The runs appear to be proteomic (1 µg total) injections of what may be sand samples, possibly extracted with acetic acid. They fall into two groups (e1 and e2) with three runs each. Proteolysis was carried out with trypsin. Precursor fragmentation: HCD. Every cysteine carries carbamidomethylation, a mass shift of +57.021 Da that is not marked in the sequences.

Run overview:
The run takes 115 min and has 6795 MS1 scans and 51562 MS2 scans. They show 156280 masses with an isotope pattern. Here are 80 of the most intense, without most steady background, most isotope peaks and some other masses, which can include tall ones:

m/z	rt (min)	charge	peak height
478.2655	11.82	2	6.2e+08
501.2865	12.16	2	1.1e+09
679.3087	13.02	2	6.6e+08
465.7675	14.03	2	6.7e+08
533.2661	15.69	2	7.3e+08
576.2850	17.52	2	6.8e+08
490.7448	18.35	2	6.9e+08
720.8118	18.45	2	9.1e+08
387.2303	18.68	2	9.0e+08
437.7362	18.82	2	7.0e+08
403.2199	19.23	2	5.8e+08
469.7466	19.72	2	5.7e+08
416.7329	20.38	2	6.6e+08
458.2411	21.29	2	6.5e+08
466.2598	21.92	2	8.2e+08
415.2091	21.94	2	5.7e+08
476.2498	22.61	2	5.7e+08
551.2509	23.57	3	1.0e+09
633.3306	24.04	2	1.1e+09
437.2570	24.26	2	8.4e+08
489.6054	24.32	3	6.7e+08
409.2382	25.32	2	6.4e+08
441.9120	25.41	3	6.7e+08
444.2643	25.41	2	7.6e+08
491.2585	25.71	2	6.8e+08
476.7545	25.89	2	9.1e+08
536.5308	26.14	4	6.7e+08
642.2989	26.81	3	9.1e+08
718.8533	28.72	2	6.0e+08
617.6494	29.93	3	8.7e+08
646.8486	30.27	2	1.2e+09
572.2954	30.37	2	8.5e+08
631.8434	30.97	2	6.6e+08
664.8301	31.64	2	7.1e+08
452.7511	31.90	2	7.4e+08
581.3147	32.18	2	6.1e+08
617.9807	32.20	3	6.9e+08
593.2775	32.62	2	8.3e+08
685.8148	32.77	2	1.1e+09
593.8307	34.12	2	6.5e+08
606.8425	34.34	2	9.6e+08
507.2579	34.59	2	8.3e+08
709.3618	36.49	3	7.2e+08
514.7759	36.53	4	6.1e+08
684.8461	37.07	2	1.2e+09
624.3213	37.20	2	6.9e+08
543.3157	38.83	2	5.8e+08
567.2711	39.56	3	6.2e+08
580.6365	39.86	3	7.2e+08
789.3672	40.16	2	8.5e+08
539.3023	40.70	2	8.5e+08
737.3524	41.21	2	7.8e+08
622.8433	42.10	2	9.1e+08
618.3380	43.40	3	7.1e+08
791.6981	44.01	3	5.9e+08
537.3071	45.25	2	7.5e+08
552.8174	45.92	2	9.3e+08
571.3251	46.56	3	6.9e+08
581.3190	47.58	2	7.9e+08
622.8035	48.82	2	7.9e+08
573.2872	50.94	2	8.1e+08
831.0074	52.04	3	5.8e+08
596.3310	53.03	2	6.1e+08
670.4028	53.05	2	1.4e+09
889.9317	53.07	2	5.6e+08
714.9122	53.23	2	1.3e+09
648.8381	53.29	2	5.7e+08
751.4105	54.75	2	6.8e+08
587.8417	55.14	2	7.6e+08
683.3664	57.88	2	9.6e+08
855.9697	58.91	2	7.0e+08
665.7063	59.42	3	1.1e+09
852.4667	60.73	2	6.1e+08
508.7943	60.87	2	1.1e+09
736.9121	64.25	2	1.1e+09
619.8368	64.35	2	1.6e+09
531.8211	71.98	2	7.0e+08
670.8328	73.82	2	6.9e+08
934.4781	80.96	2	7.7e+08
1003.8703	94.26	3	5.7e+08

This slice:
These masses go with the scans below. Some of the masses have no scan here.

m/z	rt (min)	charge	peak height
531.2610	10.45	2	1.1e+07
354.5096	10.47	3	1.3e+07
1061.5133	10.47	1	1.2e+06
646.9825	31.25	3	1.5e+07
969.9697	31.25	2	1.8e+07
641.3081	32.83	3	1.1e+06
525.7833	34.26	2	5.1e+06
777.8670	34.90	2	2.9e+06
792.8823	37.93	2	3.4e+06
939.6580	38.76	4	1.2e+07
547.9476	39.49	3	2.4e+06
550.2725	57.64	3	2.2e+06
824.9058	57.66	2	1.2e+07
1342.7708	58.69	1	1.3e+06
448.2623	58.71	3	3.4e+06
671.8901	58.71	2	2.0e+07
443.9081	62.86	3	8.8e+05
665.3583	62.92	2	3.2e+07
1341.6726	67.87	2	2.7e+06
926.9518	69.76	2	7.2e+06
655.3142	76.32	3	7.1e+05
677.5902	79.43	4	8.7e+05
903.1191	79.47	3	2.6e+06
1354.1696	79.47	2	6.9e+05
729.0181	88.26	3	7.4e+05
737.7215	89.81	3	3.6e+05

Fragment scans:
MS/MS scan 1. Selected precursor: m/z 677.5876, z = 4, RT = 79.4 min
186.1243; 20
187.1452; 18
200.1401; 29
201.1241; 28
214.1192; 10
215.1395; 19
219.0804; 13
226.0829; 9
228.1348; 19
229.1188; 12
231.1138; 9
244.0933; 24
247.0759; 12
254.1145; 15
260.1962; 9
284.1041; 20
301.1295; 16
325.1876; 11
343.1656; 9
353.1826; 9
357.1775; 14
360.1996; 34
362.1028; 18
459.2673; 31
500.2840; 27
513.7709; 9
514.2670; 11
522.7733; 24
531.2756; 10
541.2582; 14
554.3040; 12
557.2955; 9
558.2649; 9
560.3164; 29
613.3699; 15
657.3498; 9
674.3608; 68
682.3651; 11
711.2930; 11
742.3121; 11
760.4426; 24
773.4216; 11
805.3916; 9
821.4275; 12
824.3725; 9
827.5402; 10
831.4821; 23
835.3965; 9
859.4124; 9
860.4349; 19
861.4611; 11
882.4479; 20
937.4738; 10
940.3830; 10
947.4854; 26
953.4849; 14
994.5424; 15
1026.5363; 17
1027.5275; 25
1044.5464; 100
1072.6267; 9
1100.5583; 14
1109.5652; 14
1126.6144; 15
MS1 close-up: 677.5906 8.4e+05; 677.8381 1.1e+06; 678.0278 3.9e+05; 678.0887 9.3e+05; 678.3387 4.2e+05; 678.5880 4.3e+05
ID: WNSAVDSVFTTIENVPSSVNTVANR, probability 90%
Annotated peaks:
  186.1243 internal-NV-CO
  187.1452 internal-TI-CO
  201.1241 internal-TV
  214.1192 internal-NV
  215.1395 internal-TI
  226.0829 internal-EN-H2O
  244.0933 internal-EN
  284.1041 b2-NH3+
  301.1295 b2+
  343.1656 y3-NH3+
  357.1775 internal-IEN
  360.1996 y3+
  459.2673 y4+
  513.7709 y10-H2O++
  514.2670 y10-NH3++
  522.7733 y10++
  558.2649 b5+
  560.3164 y5+
  674.3608 y6+
  742.3121 b7-H2O+
  773.4216 y7+
  947.4854 y9+
  1026.5363 y10-H2O+
  1027.5275 y10-NH3+
  1044.5464 y10+

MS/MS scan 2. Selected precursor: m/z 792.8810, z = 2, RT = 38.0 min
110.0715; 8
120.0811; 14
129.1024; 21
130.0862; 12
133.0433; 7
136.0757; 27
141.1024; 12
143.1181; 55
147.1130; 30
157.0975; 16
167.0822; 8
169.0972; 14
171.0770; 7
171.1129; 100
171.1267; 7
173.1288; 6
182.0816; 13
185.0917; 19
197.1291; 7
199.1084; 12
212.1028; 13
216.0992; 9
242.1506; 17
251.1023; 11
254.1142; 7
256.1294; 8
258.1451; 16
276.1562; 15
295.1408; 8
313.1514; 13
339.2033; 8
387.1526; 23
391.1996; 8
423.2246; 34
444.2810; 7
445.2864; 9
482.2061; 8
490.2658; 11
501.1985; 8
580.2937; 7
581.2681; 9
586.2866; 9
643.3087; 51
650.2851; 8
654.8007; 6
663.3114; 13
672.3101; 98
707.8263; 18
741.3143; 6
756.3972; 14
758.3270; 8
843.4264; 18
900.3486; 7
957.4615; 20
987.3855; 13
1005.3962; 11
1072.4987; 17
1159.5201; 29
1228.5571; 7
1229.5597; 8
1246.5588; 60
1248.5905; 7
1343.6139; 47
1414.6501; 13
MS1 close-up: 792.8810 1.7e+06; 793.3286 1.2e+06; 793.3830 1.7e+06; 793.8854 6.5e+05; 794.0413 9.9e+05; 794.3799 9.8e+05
ID: AVAPSSDNSIGYFEK, probability 99%
Annotated peaks:
  120.0811 F immonium
  129.1024 y1-H2O+
  130.0862 y1-NH3+
  136.0757 Y immonium
  141.1024 internal-AP-CO
  143.1181 a2+
  147.1130 y1+
  157.0975 internal-PS-CO
  167.0822 internal-PS-H2O
  169.0972 internal-AP
  171.1129 b2+
  185.0917 internal-PS
  242.1506 b3+
  256.1294 internal-APS
  258.1451 y2-H2O+
  276.1562 y2+
  339.2033 b4+
  387.1526 internal-PSSD
  423.2246 y3+
  501.1985 internal-PSSDN
  586.2866 y4+
  643.3087 y5+
  663.3114 y12-H2O++
  672.3101 y12++
  707.8263 y13++
  756.3972 y6+
  843.4264 y7+
  957.4615 y8+
  1072.4987 y9+
  1159.5201 y10+
  1228.5571 y11-H2O+
  1229.5597 y11-H2O+ isotope
  1246.5588 y11+
  1343.6139 y12+
  1414.6501 y13+

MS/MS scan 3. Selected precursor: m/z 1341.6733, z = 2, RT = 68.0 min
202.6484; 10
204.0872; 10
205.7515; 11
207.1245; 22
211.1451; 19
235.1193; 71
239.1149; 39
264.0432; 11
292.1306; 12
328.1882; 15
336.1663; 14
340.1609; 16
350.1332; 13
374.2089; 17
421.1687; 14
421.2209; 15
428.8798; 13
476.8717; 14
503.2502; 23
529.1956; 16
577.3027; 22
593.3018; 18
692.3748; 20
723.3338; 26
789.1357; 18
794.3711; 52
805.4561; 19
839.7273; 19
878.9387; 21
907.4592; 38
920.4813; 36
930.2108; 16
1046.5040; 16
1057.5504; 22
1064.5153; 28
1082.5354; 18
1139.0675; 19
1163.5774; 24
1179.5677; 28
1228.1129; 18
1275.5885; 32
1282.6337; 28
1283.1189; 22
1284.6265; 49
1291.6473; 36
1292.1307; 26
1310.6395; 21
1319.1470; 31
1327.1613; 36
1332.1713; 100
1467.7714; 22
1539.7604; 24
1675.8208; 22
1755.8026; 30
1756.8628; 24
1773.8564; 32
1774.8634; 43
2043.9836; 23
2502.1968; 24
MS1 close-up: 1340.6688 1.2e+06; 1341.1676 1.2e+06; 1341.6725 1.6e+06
ID: no peptide assigned

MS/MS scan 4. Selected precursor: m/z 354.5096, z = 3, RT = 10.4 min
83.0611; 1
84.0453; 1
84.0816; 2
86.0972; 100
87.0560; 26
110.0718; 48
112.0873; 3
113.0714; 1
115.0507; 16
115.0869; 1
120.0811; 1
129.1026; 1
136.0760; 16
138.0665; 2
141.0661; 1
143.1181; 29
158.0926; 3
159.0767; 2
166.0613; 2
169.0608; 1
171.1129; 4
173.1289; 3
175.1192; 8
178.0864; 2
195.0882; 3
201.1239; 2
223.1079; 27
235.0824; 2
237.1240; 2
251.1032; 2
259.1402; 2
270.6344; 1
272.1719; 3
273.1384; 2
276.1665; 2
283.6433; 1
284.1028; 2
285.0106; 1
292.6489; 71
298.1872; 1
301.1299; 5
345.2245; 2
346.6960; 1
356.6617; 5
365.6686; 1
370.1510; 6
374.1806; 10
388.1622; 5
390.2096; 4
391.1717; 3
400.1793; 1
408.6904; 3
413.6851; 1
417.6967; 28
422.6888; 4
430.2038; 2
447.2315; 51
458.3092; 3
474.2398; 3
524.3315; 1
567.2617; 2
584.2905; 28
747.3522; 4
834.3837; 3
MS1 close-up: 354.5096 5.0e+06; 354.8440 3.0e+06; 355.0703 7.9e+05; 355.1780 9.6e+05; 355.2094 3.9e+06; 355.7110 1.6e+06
ID: GGLSYHGNTR, probability 99%
Annotated peaks:
  86.0972 L/I immonium
  87.0560 a2+
  110.0718 H immonium
  112.0873 R-NH3 immonium
  115.0507 b2+
  136.0760 Y immonium
  143.1181 internal-GL-CO
  158.0926 y1-NH3+
  171.1129 internal-GL
  173.1289 internal-LS-CO
  175.1192 y1+
  195.0882 internal-HG
  201.1239 internal-LS
  223.1079 internal-SY-CO
  251.1032 internal-SY
  259.1402 y2-NH3+
  276.1665 y2+
  283.6433 y5-H2O++
  292.6489 y5++
  301.1299 internal-YH
  365.6686 y6-NH3++
  370.1510 internal-SYH-H2O
  374.1806 y6++
  388.1622 internal-SYH
  390.2096 y3+
  408.6904 y7-H2O++
  417.6967 y7++
  430.2038 y4-NH3+
  447.2315 y4+
  474.2398 y8++
  567.2617 y5-NH3+
  584.2905 y5+
  747.3522 y6+
  834.3837 y7+

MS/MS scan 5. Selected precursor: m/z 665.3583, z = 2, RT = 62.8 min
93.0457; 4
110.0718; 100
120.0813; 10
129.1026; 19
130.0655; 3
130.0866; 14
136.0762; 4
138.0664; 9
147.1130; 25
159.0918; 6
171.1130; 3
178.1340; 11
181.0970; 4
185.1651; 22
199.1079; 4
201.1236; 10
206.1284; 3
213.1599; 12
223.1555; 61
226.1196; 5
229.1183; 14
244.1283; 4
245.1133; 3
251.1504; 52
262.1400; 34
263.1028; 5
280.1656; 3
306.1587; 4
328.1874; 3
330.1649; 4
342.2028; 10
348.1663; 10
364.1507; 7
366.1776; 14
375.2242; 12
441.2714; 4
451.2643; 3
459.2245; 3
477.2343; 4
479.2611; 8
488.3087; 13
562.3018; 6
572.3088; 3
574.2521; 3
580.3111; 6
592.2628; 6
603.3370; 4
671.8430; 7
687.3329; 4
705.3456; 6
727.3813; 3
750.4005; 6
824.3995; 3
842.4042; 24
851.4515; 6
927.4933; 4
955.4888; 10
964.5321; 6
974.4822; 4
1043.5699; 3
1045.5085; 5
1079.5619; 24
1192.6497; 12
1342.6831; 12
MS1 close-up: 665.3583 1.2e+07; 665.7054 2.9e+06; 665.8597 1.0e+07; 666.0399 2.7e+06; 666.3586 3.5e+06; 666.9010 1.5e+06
ID: HLDLTFDLLDK, probability 99%
Annotated peaks:
  110.0718 H immonium
  120.0813 F immonium
  129.1026 y1-H2O+
  130.0866 y1-NH3+
  147.1130 y1+
  201.1236 internal-LD-CO
  223.1555 a2+
  229.1183 internal-LD
  244.1283 y2-H2O+
  245.1133 y2-NH3+
  251.1504 b2+
  262.1400 y2+
  263.1028 internal-FD
  330.1649 internal-DLT
  342.2028 internal-LDL
  348.1663 b3-H2O+
  364.1507 internal-TFD
  366.1776 b3+
  375.2242 y3+
  451.2643 a4+
  477.2343 internal-DLTF
  479.2611 b4+
  488.3087 y4+
  562.3018 b5-H2O+
  580.3111 b5+
  603.3370 y5+
  727.3813 b6+
  750.4005 y6+
  824.3995 b7-H2O+
  842.4042 b7+
  851.4515 y7+
  927.4933 a8+
  955.4888 b8+
  964.5321 y8+
  1079.5619 y9+
  1192.6497 y10+

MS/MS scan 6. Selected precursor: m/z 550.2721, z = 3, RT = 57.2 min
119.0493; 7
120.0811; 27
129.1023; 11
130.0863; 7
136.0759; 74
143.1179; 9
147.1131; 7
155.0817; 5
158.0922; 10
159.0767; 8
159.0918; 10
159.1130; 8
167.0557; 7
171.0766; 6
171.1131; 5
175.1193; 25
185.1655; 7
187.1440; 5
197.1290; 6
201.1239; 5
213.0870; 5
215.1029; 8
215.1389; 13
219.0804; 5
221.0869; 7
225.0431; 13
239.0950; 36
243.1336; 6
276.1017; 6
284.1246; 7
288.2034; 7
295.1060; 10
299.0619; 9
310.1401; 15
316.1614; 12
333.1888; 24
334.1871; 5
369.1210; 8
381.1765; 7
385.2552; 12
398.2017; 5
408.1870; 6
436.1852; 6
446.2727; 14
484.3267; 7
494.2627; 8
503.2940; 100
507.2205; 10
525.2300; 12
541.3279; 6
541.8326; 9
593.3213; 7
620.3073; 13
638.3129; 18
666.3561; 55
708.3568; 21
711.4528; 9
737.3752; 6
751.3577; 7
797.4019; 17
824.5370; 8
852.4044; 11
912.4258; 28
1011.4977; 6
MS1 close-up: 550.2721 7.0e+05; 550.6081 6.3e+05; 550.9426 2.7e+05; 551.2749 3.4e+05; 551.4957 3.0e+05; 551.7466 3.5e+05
ID: SGPPDALVDMYGISAR, probability 99%
Annotated peaks:
  136.0759 Y immonium
  143.1179 internal-GI-CO
  155.0817 internal-GP
  158.0922 y1-NH3+
  159.0767 internal-SA
  171.1131 internal-GI
  175.1193 y1+
  201.1239 internal-IS
  213.0870 internal-PD
  215.1029 internal-VD
  284.1246 internal-PDA
  310.1401 internal-PPD
  316.1614 y3-NH3+
  333.1888 y3+
  381.1765 internal-PPDA
  436.1852 b5-H2O+
  446.2727 y4+
  494.2627 internal-PPDAL
  503.2940 y5+
  507.2205 b6-H2O+
  525.2300 b6+
  620.3073 b7-H2O+
  638.3129 b7+
  666.3561 y6+
  737.3752 b8+
  797.4019 y7+
  852.4044 b9+
  912.4258 y8+
  1011.4977 y9+

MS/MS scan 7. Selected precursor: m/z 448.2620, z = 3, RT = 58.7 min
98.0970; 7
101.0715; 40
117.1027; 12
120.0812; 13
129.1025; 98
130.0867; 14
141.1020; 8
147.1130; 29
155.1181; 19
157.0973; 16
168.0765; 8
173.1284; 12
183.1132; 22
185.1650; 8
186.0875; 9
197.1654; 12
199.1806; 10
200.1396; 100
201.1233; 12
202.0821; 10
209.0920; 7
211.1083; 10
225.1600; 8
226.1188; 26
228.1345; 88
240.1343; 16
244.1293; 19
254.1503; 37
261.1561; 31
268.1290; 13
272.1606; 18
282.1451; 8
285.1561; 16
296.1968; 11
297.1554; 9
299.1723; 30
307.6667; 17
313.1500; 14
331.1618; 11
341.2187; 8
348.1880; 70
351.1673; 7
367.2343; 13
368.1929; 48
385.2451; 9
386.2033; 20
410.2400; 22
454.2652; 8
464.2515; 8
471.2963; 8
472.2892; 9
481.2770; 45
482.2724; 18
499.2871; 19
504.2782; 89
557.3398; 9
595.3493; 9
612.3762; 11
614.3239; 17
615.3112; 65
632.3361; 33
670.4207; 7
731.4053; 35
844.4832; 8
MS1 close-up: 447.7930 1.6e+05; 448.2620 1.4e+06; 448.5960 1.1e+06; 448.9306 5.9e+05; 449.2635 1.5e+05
ID: NLASLIVQGVSNK, probability 99%
Annotated peaks:
  101.0715 Q immonium
  129.1025 y1-H2O+
  130.0867 y1-NH3+
  147.1130 y1+
  157.0973 internal-GV
  173.1284 internal-SL-CO
  183.1132 internal-SL-H2O
  186.0875 internal-QG
  200.1396 a2+
  201.1233 internal-SL
  202.0821 internal-SN
  211.1083 b2-NH3+
  228.1345 b2+
  244.1293 y2-NH3+
  254.1503 internal-LAS-H2O
  261.1561 y2+
  272.1606 internal-LAS
  282.1451 b3-NH3+
  285.1561 internal-VQG
  299.1723 b3+
  307.6667 y6-H2O++
  331.1618 y3-NH3+
  341.2187 internal-IVQ
  348.1880 y3+
  368.1929 b4-H2O+
  385.2451 internal-LASL
  386.2033 b4+
  471.2963 a5+
  481.2770 b5-H2O+
  499.2871 b5+
  504.2782 y5+
  595.3493 b6-NH3+
  612.3762 b6+
  614.3239 y6-H2O+
  615.3112 y6-NH3+
  632.3361 y6+
  731.4053 y7+
  844.4832 y8+

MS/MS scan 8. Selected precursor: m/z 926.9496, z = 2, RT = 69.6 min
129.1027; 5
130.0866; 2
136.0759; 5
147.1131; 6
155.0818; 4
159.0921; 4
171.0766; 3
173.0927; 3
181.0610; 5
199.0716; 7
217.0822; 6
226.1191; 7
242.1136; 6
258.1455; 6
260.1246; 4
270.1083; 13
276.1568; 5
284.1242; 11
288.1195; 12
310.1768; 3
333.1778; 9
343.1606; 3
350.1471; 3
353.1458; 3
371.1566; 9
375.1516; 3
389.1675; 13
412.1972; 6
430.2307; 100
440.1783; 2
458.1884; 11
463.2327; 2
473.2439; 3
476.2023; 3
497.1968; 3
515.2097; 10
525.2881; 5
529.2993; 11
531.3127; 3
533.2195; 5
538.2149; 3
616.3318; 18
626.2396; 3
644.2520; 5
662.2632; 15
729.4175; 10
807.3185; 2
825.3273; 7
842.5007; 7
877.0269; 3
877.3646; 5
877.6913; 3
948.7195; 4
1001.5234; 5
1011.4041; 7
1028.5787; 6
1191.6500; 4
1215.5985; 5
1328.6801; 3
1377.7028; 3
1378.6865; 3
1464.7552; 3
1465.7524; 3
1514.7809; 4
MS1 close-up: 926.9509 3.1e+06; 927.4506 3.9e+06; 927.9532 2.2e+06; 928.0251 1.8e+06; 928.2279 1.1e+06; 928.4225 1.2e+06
ID: [+42.0106]-SSATSGEYWLISVPGEK, probability 90%
Annotated peaks:
  129.1027 y1-H2O+
  130.0866 y1-NH3+
  136.0759 Y immonium
  147.1131 y1+
  155.0818 internal-PG
  159.0921 W immonium
  173.0927 internal-AT
  199.0716 b2-H2O+
  217.0822 b2+
  258.1455 y2-H2O+
  260.1246 a3+
  270.1083 b3-H2O+
  276.1568 y2+
  284.1242 internal-PGE
  288.1195 b3+
  333.1778 y3+
  371.1566 b4-H2O+
  375.1516 internal-TSGE
  389.1675 b4+
  430.2307 y4+
  458.1884 b5-H2O+
  463.2327 internal-YWL
  476.2023 b5+
  515.2097 b6-H2O+
  529.2993 y5+
  533.2195 b6+
  616.3318 y6+
  644.2520 b7-H2O+
  662.2632 b7+
  729.4175 y7+
  807.3185 b8-H2O+
  825.3273 b8+
  842.5007 y8+
  1011.4041 b9+
  1028.5787 y9+
  1191.6500 y10+
  1377.7028 y12+

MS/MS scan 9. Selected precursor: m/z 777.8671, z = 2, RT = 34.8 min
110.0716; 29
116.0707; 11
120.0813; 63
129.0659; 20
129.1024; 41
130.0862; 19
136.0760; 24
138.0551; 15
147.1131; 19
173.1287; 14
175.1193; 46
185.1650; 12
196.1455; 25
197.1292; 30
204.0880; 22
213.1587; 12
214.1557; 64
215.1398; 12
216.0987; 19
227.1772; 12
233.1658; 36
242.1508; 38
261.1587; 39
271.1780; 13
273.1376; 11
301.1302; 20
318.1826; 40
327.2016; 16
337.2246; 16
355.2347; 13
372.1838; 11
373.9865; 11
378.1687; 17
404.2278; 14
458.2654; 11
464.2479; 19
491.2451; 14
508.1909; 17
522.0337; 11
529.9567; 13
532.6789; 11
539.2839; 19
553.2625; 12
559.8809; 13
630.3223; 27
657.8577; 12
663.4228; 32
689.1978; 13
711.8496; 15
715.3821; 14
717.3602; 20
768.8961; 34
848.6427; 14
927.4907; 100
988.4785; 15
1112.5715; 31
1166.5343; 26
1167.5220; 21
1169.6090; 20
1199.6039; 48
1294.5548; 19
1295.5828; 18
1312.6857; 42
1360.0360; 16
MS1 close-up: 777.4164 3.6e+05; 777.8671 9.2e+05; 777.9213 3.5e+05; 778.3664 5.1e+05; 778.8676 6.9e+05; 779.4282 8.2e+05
ID: FLGAPTHYDYENK, probability 98%
Annotated peaks:
  110.0716 H immonium
  120.0813 F immonium
  129.1024 y1-H2O+
  130.0862 y1-NH3+
  136.0760 Y immonium
  147.1131 y1+
  233.1658 a2+
  242.1508 internal-LGA
  261.1587 b2+
  318.1826 b3+
  372.1838 y3-H2O+
  553.2625 y4+
  1166.5343 y9+
  1294.5548 b11+

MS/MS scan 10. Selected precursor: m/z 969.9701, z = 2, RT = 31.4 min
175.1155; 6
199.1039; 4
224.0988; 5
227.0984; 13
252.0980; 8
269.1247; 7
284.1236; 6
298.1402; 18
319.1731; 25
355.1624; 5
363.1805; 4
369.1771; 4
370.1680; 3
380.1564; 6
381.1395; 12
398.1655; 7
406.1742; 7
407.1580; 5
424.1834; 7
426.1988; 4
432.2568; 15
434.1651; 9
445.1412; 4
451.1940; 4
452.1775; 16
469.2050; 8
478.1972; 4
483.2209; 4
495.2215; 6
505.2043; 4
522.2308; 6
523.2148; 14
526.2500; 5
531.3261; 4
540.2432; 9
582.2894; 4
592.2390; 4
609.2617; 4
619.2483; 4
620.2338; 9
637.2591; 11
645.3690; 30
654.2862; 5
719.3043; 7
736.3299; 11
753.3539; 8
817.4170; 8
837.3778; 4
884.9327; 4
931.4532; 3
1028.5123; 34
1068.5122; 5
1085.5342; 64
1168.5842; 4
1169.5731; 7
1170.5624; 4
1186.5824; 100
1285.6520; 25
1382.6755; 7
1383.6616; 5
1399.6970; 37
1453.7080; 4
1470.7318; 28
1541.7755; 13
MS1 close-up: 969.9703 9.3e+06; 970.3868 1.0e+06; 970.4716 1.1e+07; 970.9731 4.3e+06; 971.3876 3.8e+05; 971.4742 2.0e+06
ID: NGPEAANVTGPNGDNVIGSR, probability 99%
Annotated peaks:
  252.0980 b3-NH3+
  269.1247 b3+
  284.1236 internal-GPE
  298.1402 internal-PEA
  319.1731 y3+
  355.1624 internal-GPEA
  369.1771 internal-PEAA
  380.1564 b4-H2O+
  381.1395 b4-NH3+
  398.1655 b4+
  432.2568 y4+
  451.1940 b5-H2O+
  452.1775 b5-NH3+
  469.2050 b5+
  483.2209 internal-PEAAN
  522.2308 b6-H2O+
  523.2148 b6-NH3+
  531.3261 y5+
  540.2432 b6+
  582.2894 internal-PEAANV
  637.2591 b7-NH3+
  645.3690 y6+
  654.2862 b7+
  736.3299 b8-NH3+
  753.3539 b8+
  817.4170 y8+
  837.3778 b9-NH3+
  931.4532 y9+
  1028.5123 y10+
  1068.5122 y11-NH3+
  1085.5342 y11+
  1186.5824 y12+
  1285.6520 y13+
  1382.6755 y14-NH3+
  1399.6970 y14+
  1453.7080 y15-NH3+
  1470.7318 y15+
  1541.7755 y16+

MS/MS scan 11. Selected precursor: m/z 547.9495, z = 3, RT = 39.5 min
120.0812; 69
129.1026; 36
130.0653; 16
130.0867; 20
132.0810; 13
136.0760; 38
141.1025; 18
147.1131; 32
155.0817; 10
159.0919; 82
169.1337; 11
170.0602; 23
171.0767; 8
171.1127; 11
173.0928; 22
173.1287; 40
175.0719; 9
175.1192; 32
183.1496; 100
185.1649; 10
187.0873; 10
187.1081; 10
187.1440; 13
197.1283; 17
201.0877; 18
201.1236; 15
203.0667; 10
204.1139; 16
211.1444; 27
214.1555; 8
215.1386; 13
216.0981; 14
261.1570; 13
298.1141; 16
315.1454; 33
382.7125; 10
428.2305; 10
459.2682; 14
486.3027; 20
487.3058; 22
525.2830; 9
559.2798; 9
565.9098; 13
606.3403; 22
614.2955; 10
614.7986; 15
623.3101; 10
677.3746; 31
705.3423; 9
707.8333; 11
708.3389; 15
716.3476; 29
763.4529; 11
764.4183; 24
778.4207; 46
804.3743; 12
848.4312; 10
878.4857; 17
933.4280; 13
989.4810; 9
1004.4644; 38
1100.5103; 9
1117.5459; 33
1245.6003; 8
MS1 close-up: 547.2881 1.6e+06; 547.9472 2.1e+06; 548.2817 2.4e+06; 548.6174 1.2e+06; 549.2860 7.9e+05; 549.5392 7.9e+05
ID: PIWQIAEEREENK, probability 99%
Annotated peaks:
  129.1026 y1-H2O+
  130.0867 y1-NH3+
  147.1131 y1+
  159.0919 W immonium
  183.1496 a2+
  187.0873 y3-NH3++
  211.1444 b2+
  261.1570 y2+
  428.2305 internal-IWQ
  525.2830 b4+
  559.2798 y9++
  614.2955 y10-H2O++
  614.7986 y10-NH3++
  623.3101 y10++
  707.8333 y11-NH3++
  708.3389 y11-NH3++ isotope
  716.3476 y11++
  933.4280 y7+
  1004.4644 y8+
  1117.5459 y9+
  1245.6003 y10+

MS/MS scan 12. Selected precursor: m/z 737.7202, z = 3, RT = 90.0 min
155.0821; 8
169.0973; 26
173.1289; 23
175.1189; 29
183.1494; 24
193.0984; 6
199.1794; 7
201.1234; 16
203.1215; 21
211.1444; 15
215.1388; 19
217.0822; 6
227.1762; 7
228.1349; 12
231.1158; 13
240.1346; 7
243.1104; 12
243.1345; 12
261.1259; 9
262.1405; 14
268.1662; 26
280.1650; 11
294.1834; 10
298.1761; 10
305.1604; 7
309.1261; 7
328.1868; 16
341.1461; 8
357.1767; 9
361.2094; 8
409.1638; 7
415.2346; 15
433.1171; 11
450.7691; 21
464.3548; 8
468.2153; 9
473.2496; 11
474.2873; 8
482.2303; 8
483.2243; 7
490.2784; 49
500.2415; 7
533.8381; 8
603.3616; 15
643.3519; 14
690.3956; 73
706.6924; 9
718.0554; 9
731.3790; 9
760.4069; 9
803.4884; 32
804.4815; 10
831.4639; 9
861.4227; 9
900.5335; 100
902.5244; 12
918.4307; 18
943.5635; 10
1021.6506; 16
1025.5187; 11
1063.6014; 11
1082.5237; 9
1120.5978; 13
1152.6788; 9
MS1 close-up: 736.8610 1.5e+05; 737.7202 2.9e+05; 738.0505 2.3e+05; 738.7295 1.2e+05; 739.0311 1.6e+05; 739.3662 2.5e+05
ID: MVPAVFIDSMGYPLSLPAFR, probability 90%
Annotated peaks:
  169.0973 internal-PA
  173.1289 internal-LS-CO
  175.1189 y1+
  183.1494 internal-PL-CO
  201.1234 internal-LS
  203.1215 a2+
  211.1444 internal-PL
  231.1158 b2+
  261.1259 internal-YP
  268.1662 internal-VPA
  280.1650 internal-PLS-H2O
  298.1761 internal-PLS
  305.1604 y2-NH3+
  415.2346 internal-PAVF
  450.7691 y8++
  473.2496 y4-NH3+
  490.2784 y4+
  603.3616 y5+
  690.3956 y6+
  803.4884 y7+
  900.5335 y8+
  1063.6014 y9+

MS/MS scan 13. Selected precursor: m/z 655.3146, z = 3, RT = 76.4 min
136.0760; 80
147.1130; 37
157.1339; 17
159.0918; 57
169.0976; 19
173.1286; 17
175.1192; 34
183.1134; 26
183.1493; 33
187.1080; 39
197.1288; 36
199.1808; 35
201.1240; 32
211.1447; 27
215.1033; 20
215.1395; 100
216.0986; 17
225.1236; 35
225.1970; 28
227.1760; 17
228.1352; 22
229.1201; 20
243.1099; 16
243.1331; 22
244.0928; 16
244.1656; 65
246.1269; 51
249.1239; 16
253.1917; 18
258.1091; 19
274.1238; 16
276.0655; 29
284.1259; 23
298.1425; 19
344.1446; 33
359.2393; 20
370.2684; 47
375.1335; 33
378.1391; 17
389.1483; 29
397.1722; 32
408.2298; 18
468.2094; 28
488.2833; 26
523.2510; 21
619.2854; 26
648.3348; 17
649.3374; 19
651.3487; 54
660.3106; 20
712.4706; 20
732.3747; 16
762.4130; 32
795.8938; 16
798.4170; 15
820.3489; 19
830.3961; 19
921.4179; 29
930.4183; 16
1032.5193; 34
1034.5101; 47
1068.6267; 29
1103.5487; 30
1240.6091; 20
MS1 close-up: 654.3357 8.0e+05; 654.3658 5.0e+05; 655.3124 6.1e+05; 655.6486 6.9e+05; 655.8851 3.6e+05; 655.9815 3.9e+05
ID: VDCLLDDVLNFHDFNK, probability 99%
Annotated peaks:
  147.1130 y1+
  187.1080 a2+
  215.1033 b2+
  375.1335 b3+
  408.2298 y3+
  523.2510 y4+
  660.3106 y5+
  921.4179 y7+
  930.4183 b8+
  1034.5101 y8+

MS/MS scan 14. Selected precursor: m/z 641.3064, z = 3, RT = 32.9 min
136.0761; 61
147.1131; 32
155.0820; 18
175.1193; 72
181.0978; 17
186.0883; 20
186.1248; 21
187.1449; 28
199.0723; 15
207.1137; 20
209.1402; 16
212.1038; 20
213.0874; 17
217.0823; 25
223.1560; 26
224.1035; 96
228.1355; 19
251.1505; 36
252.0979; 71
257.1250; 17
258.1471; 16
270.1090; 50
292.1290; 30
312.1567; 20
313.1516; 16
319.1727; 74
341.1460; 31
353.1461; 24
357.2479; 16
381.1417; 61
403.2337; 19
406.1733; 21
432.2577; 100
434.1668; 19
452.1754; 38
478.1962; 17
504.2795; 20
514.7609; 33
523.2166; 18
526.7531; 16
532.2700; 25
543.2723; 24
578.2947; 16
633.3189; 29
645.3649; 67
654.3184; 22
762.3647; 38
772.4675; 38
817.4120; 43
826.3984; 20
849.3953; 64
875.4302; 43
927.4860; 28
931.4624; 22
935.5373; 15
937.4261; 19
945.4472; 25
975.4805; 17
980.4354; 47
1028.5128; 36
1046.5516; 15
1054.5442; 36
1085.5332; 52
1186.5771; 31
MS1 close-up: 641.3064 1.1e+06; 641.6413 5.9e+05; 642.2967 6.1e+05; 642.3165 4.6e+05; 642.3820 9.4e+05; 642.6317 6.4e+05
Relative to scan 10, this peptide measures about 17.03 Da lighter. Shared peaks include scan 10's y3+, y4+, y6+, y8+, y9+, y10+, y11+ and y12+. Moved by the same mass: that scan's b3+ to 252.0979, b4+ to 381.1417, b5+ to 452.1754, b6+ to 523.2166.
ID: N[-17.0265]GPEAANVTGPNGDNVIGSR, probability 70%
Annotated peaks:
  155.0820 internal-GP
  175.1193 y1+
  186.0883 internal-AN
  212.1038 internal-PN
  224.1035 a3+
  252.0979 b3+
  257.1250 internal-AAN
  258.1471 internal-VTG
  319.1727 y3+
  353.1461 a4+
  381.1417 b4+
  432.2577 y4+
  434.1668 b5-H2O+
  452.1754 b5+
  514.7609 y10++
  523.2166 b6+
  543.2723 y11++
  645.3649 y6+
  817.4120 y8+
  875.4302 y18-H2O++
  931.4624 y9+
  1028.5128 y10+
  1085.5332 y11+
  1186.5771 y12+

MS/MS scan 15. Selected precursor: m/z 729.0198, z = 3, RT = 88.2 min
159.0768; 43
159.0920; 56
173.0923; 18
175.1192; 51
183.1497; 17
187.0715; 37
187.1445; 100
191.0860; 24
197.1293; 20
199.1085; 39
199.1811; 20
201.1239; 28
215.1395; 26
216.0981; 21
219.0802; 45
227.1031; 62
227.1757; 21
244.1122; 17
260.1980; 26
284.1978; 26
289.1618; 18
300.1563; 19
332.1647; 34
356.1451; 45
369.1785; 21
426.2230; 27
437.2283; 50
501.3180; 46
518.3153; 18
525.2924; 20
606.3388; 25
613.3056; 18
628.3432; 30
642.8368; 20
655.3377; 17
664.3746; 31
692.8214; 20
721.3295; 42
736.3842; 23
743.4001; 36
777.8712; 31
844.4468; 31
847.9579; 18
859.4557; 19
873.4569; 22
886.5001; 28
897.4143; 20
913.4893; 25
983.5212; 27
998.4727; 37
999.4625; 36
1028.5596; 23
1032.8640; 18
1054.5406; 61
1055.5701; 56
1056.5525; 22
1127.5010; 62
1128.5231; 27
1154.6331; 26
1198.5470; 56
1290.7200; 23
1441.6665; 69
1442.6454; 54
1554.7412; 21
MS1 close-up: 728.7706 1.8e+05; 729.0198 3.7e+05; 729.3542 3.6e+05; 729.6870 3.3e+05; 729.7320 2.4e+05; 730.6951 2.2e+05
ID: DAISMIIGWAETNEEVHNR, probability 99%
Annotated peaks:
  159.0768 a2+
  159.0920 W immonium
  175.1192 y1+
  187.0715 b2+
  284.1978 internal-IIG
  289.1618 y2+
  300.1563 b3+
  332.1647 internal-ISM
  369.1785 b4-H2O+
  426.2230 y3+
  525.2924 y4+
  613.3056 b6-H2O+
  692.8214 y11++
  721.3295 y12++
  777.8712 y13++
  897.4143 y7+
  998.4727 y8+
  1127.5010 y9+
  1198.5470 y10+
  1441.6665 y12+
  1554.7412 y13+

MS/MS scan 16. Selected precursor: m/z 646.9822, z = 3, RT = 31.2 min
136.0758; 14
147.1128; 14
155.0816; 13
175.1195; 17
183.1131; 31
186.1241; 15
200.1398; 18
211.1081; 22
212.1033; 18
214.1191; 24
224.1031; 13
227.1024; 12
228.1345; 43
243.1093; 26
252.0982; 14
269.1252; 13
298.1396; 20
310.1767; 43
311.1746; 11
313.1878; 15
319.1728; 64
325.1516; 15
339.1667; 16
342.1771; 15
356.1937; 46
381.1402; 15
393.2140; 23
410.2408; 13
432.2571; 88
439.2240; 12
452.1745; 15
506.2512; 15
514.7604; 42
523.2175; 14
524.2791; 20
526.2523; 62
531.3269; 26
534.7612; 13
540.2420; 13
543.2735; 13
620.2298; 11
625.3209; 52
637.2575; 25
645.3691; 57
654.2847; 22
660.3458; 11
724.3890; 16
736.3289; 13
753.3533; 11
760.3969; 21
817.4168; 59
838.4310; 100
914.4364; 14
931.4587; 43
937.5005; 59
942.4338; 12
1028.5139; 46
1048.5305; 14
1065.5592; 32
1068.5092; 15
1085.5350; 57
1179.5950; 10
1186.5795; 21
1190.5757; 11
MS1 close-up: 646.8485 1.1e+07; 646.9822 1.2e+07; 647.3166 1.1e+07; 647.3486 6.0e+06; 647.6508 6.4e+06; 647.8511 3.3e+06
The same neutral mass as scan 10, in a different charge state and at about the same time. Shared peaks include scan 10's y4+, y5+, y6+, y8+, y9+, y10+, y11+ and y12+.
ID: NGPEAANVTGPNGDNVIGSR, probability 98%
Annotated peaks:
  155.0816 internal-GP
  175.1195 y1+
  186.1241 internal-NV-CO
  212.1033 internal-PN
  214.1191 internal-NV
  227.1024 internal-PE
  252.0982 b3-NH3+
  269.1252 b3+
  298.1396 internal-PEA
  319.1728 y3+
  381.1402 b4-NH3+
  432.2571 y4+
  452.1745 b5-NH3+
  506.2512 y10-NH3++
  514.7604 y10++
  523.2175 b6-NH3+
  531.3269 y5+
  534.7612 y11-NH3++
  540.2420 b6+
  543.2735 y11++
  637.2575 b7-NH3+
  645.3691 y6+
  654.2847 b7+
  736.3289 b8-NH3+
  753.3533 b8+
  760.3969 y7+
  817.4168 y8+
  914.4364 y9-NH3+
  931.4587 y9+
  1028.5139 y10+
  1068.5092 y11-NH3+
  1085.5350 y11+
  1186.5795 y12+
Likely interfering peptide: LNQVNVVSEYK, 2+, precursor 646.85. Ions: y1+ 147.1128, b2+ 228.1345, y2+ 310.1767, b3+ 356.1937, y4+ 526.2523, y5+ 625.3209, y6+ 724.3890, y7+ 838.4310, y8+ 937.5005, y9+ 1065.5592, y10+ 1179.5950

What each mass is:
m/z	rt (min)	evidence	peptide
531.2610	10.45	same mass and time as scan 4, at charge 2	GGLSYHGNTR
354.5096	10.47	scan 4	GGLSYHGNTR
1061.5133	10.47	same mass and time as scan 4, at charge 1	GGLSYHGNTR
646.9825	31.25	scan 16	NGPEAANVTGPNGDNVIGSR
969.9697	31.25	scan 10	NGPEAANVTGPNGDNVIGSR
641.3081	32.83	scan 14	N[-17.0265]GPEAANVTGPNGDNVIGSR (uncertain)
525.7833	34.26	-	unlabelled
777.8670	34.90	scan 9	FLGAPTHYDYENK
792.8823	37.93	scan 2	AVAPSSDNSIGYFEK
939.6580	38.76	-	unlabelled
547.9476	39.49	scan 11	PIWQIAEEREENK
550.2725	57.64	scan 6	SGPPDALVDMYGISAR
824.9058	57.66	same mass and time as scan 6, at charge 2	SGPPDALVDMYGISAR
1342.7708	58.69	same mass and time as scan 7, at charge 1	NLASLIVQGVSNK
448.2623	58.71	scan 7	NLASLIVQGVSNK
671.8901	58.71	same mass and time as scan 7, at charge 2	NLASLIVQGVSNK
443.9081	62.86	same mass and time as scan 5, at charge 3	HLDLTFDLLDK
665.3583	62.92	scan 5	HLDLTFDLLDK
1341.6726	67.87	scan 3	unlabelled
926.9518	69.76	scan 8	[+42.0106]-SSATSGEYWLISVPGEK
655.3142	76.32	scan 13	VDCLLDDVLNFHDFNK
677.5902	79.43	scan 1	WNSAVDSVFTTIENVPSSVNTVANR
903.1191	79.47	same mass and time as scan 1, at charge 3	WNSAVDSVFTTIENVPSSVNTVANR
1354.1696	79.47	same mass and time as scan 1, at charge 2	WNSAVDSVFTTIENVPSSVNTVANR
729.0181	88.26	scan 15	DAISMIIGWAETNEEVHNR
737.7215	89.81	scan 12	MVPAVFIDSMGYPLSLPAFR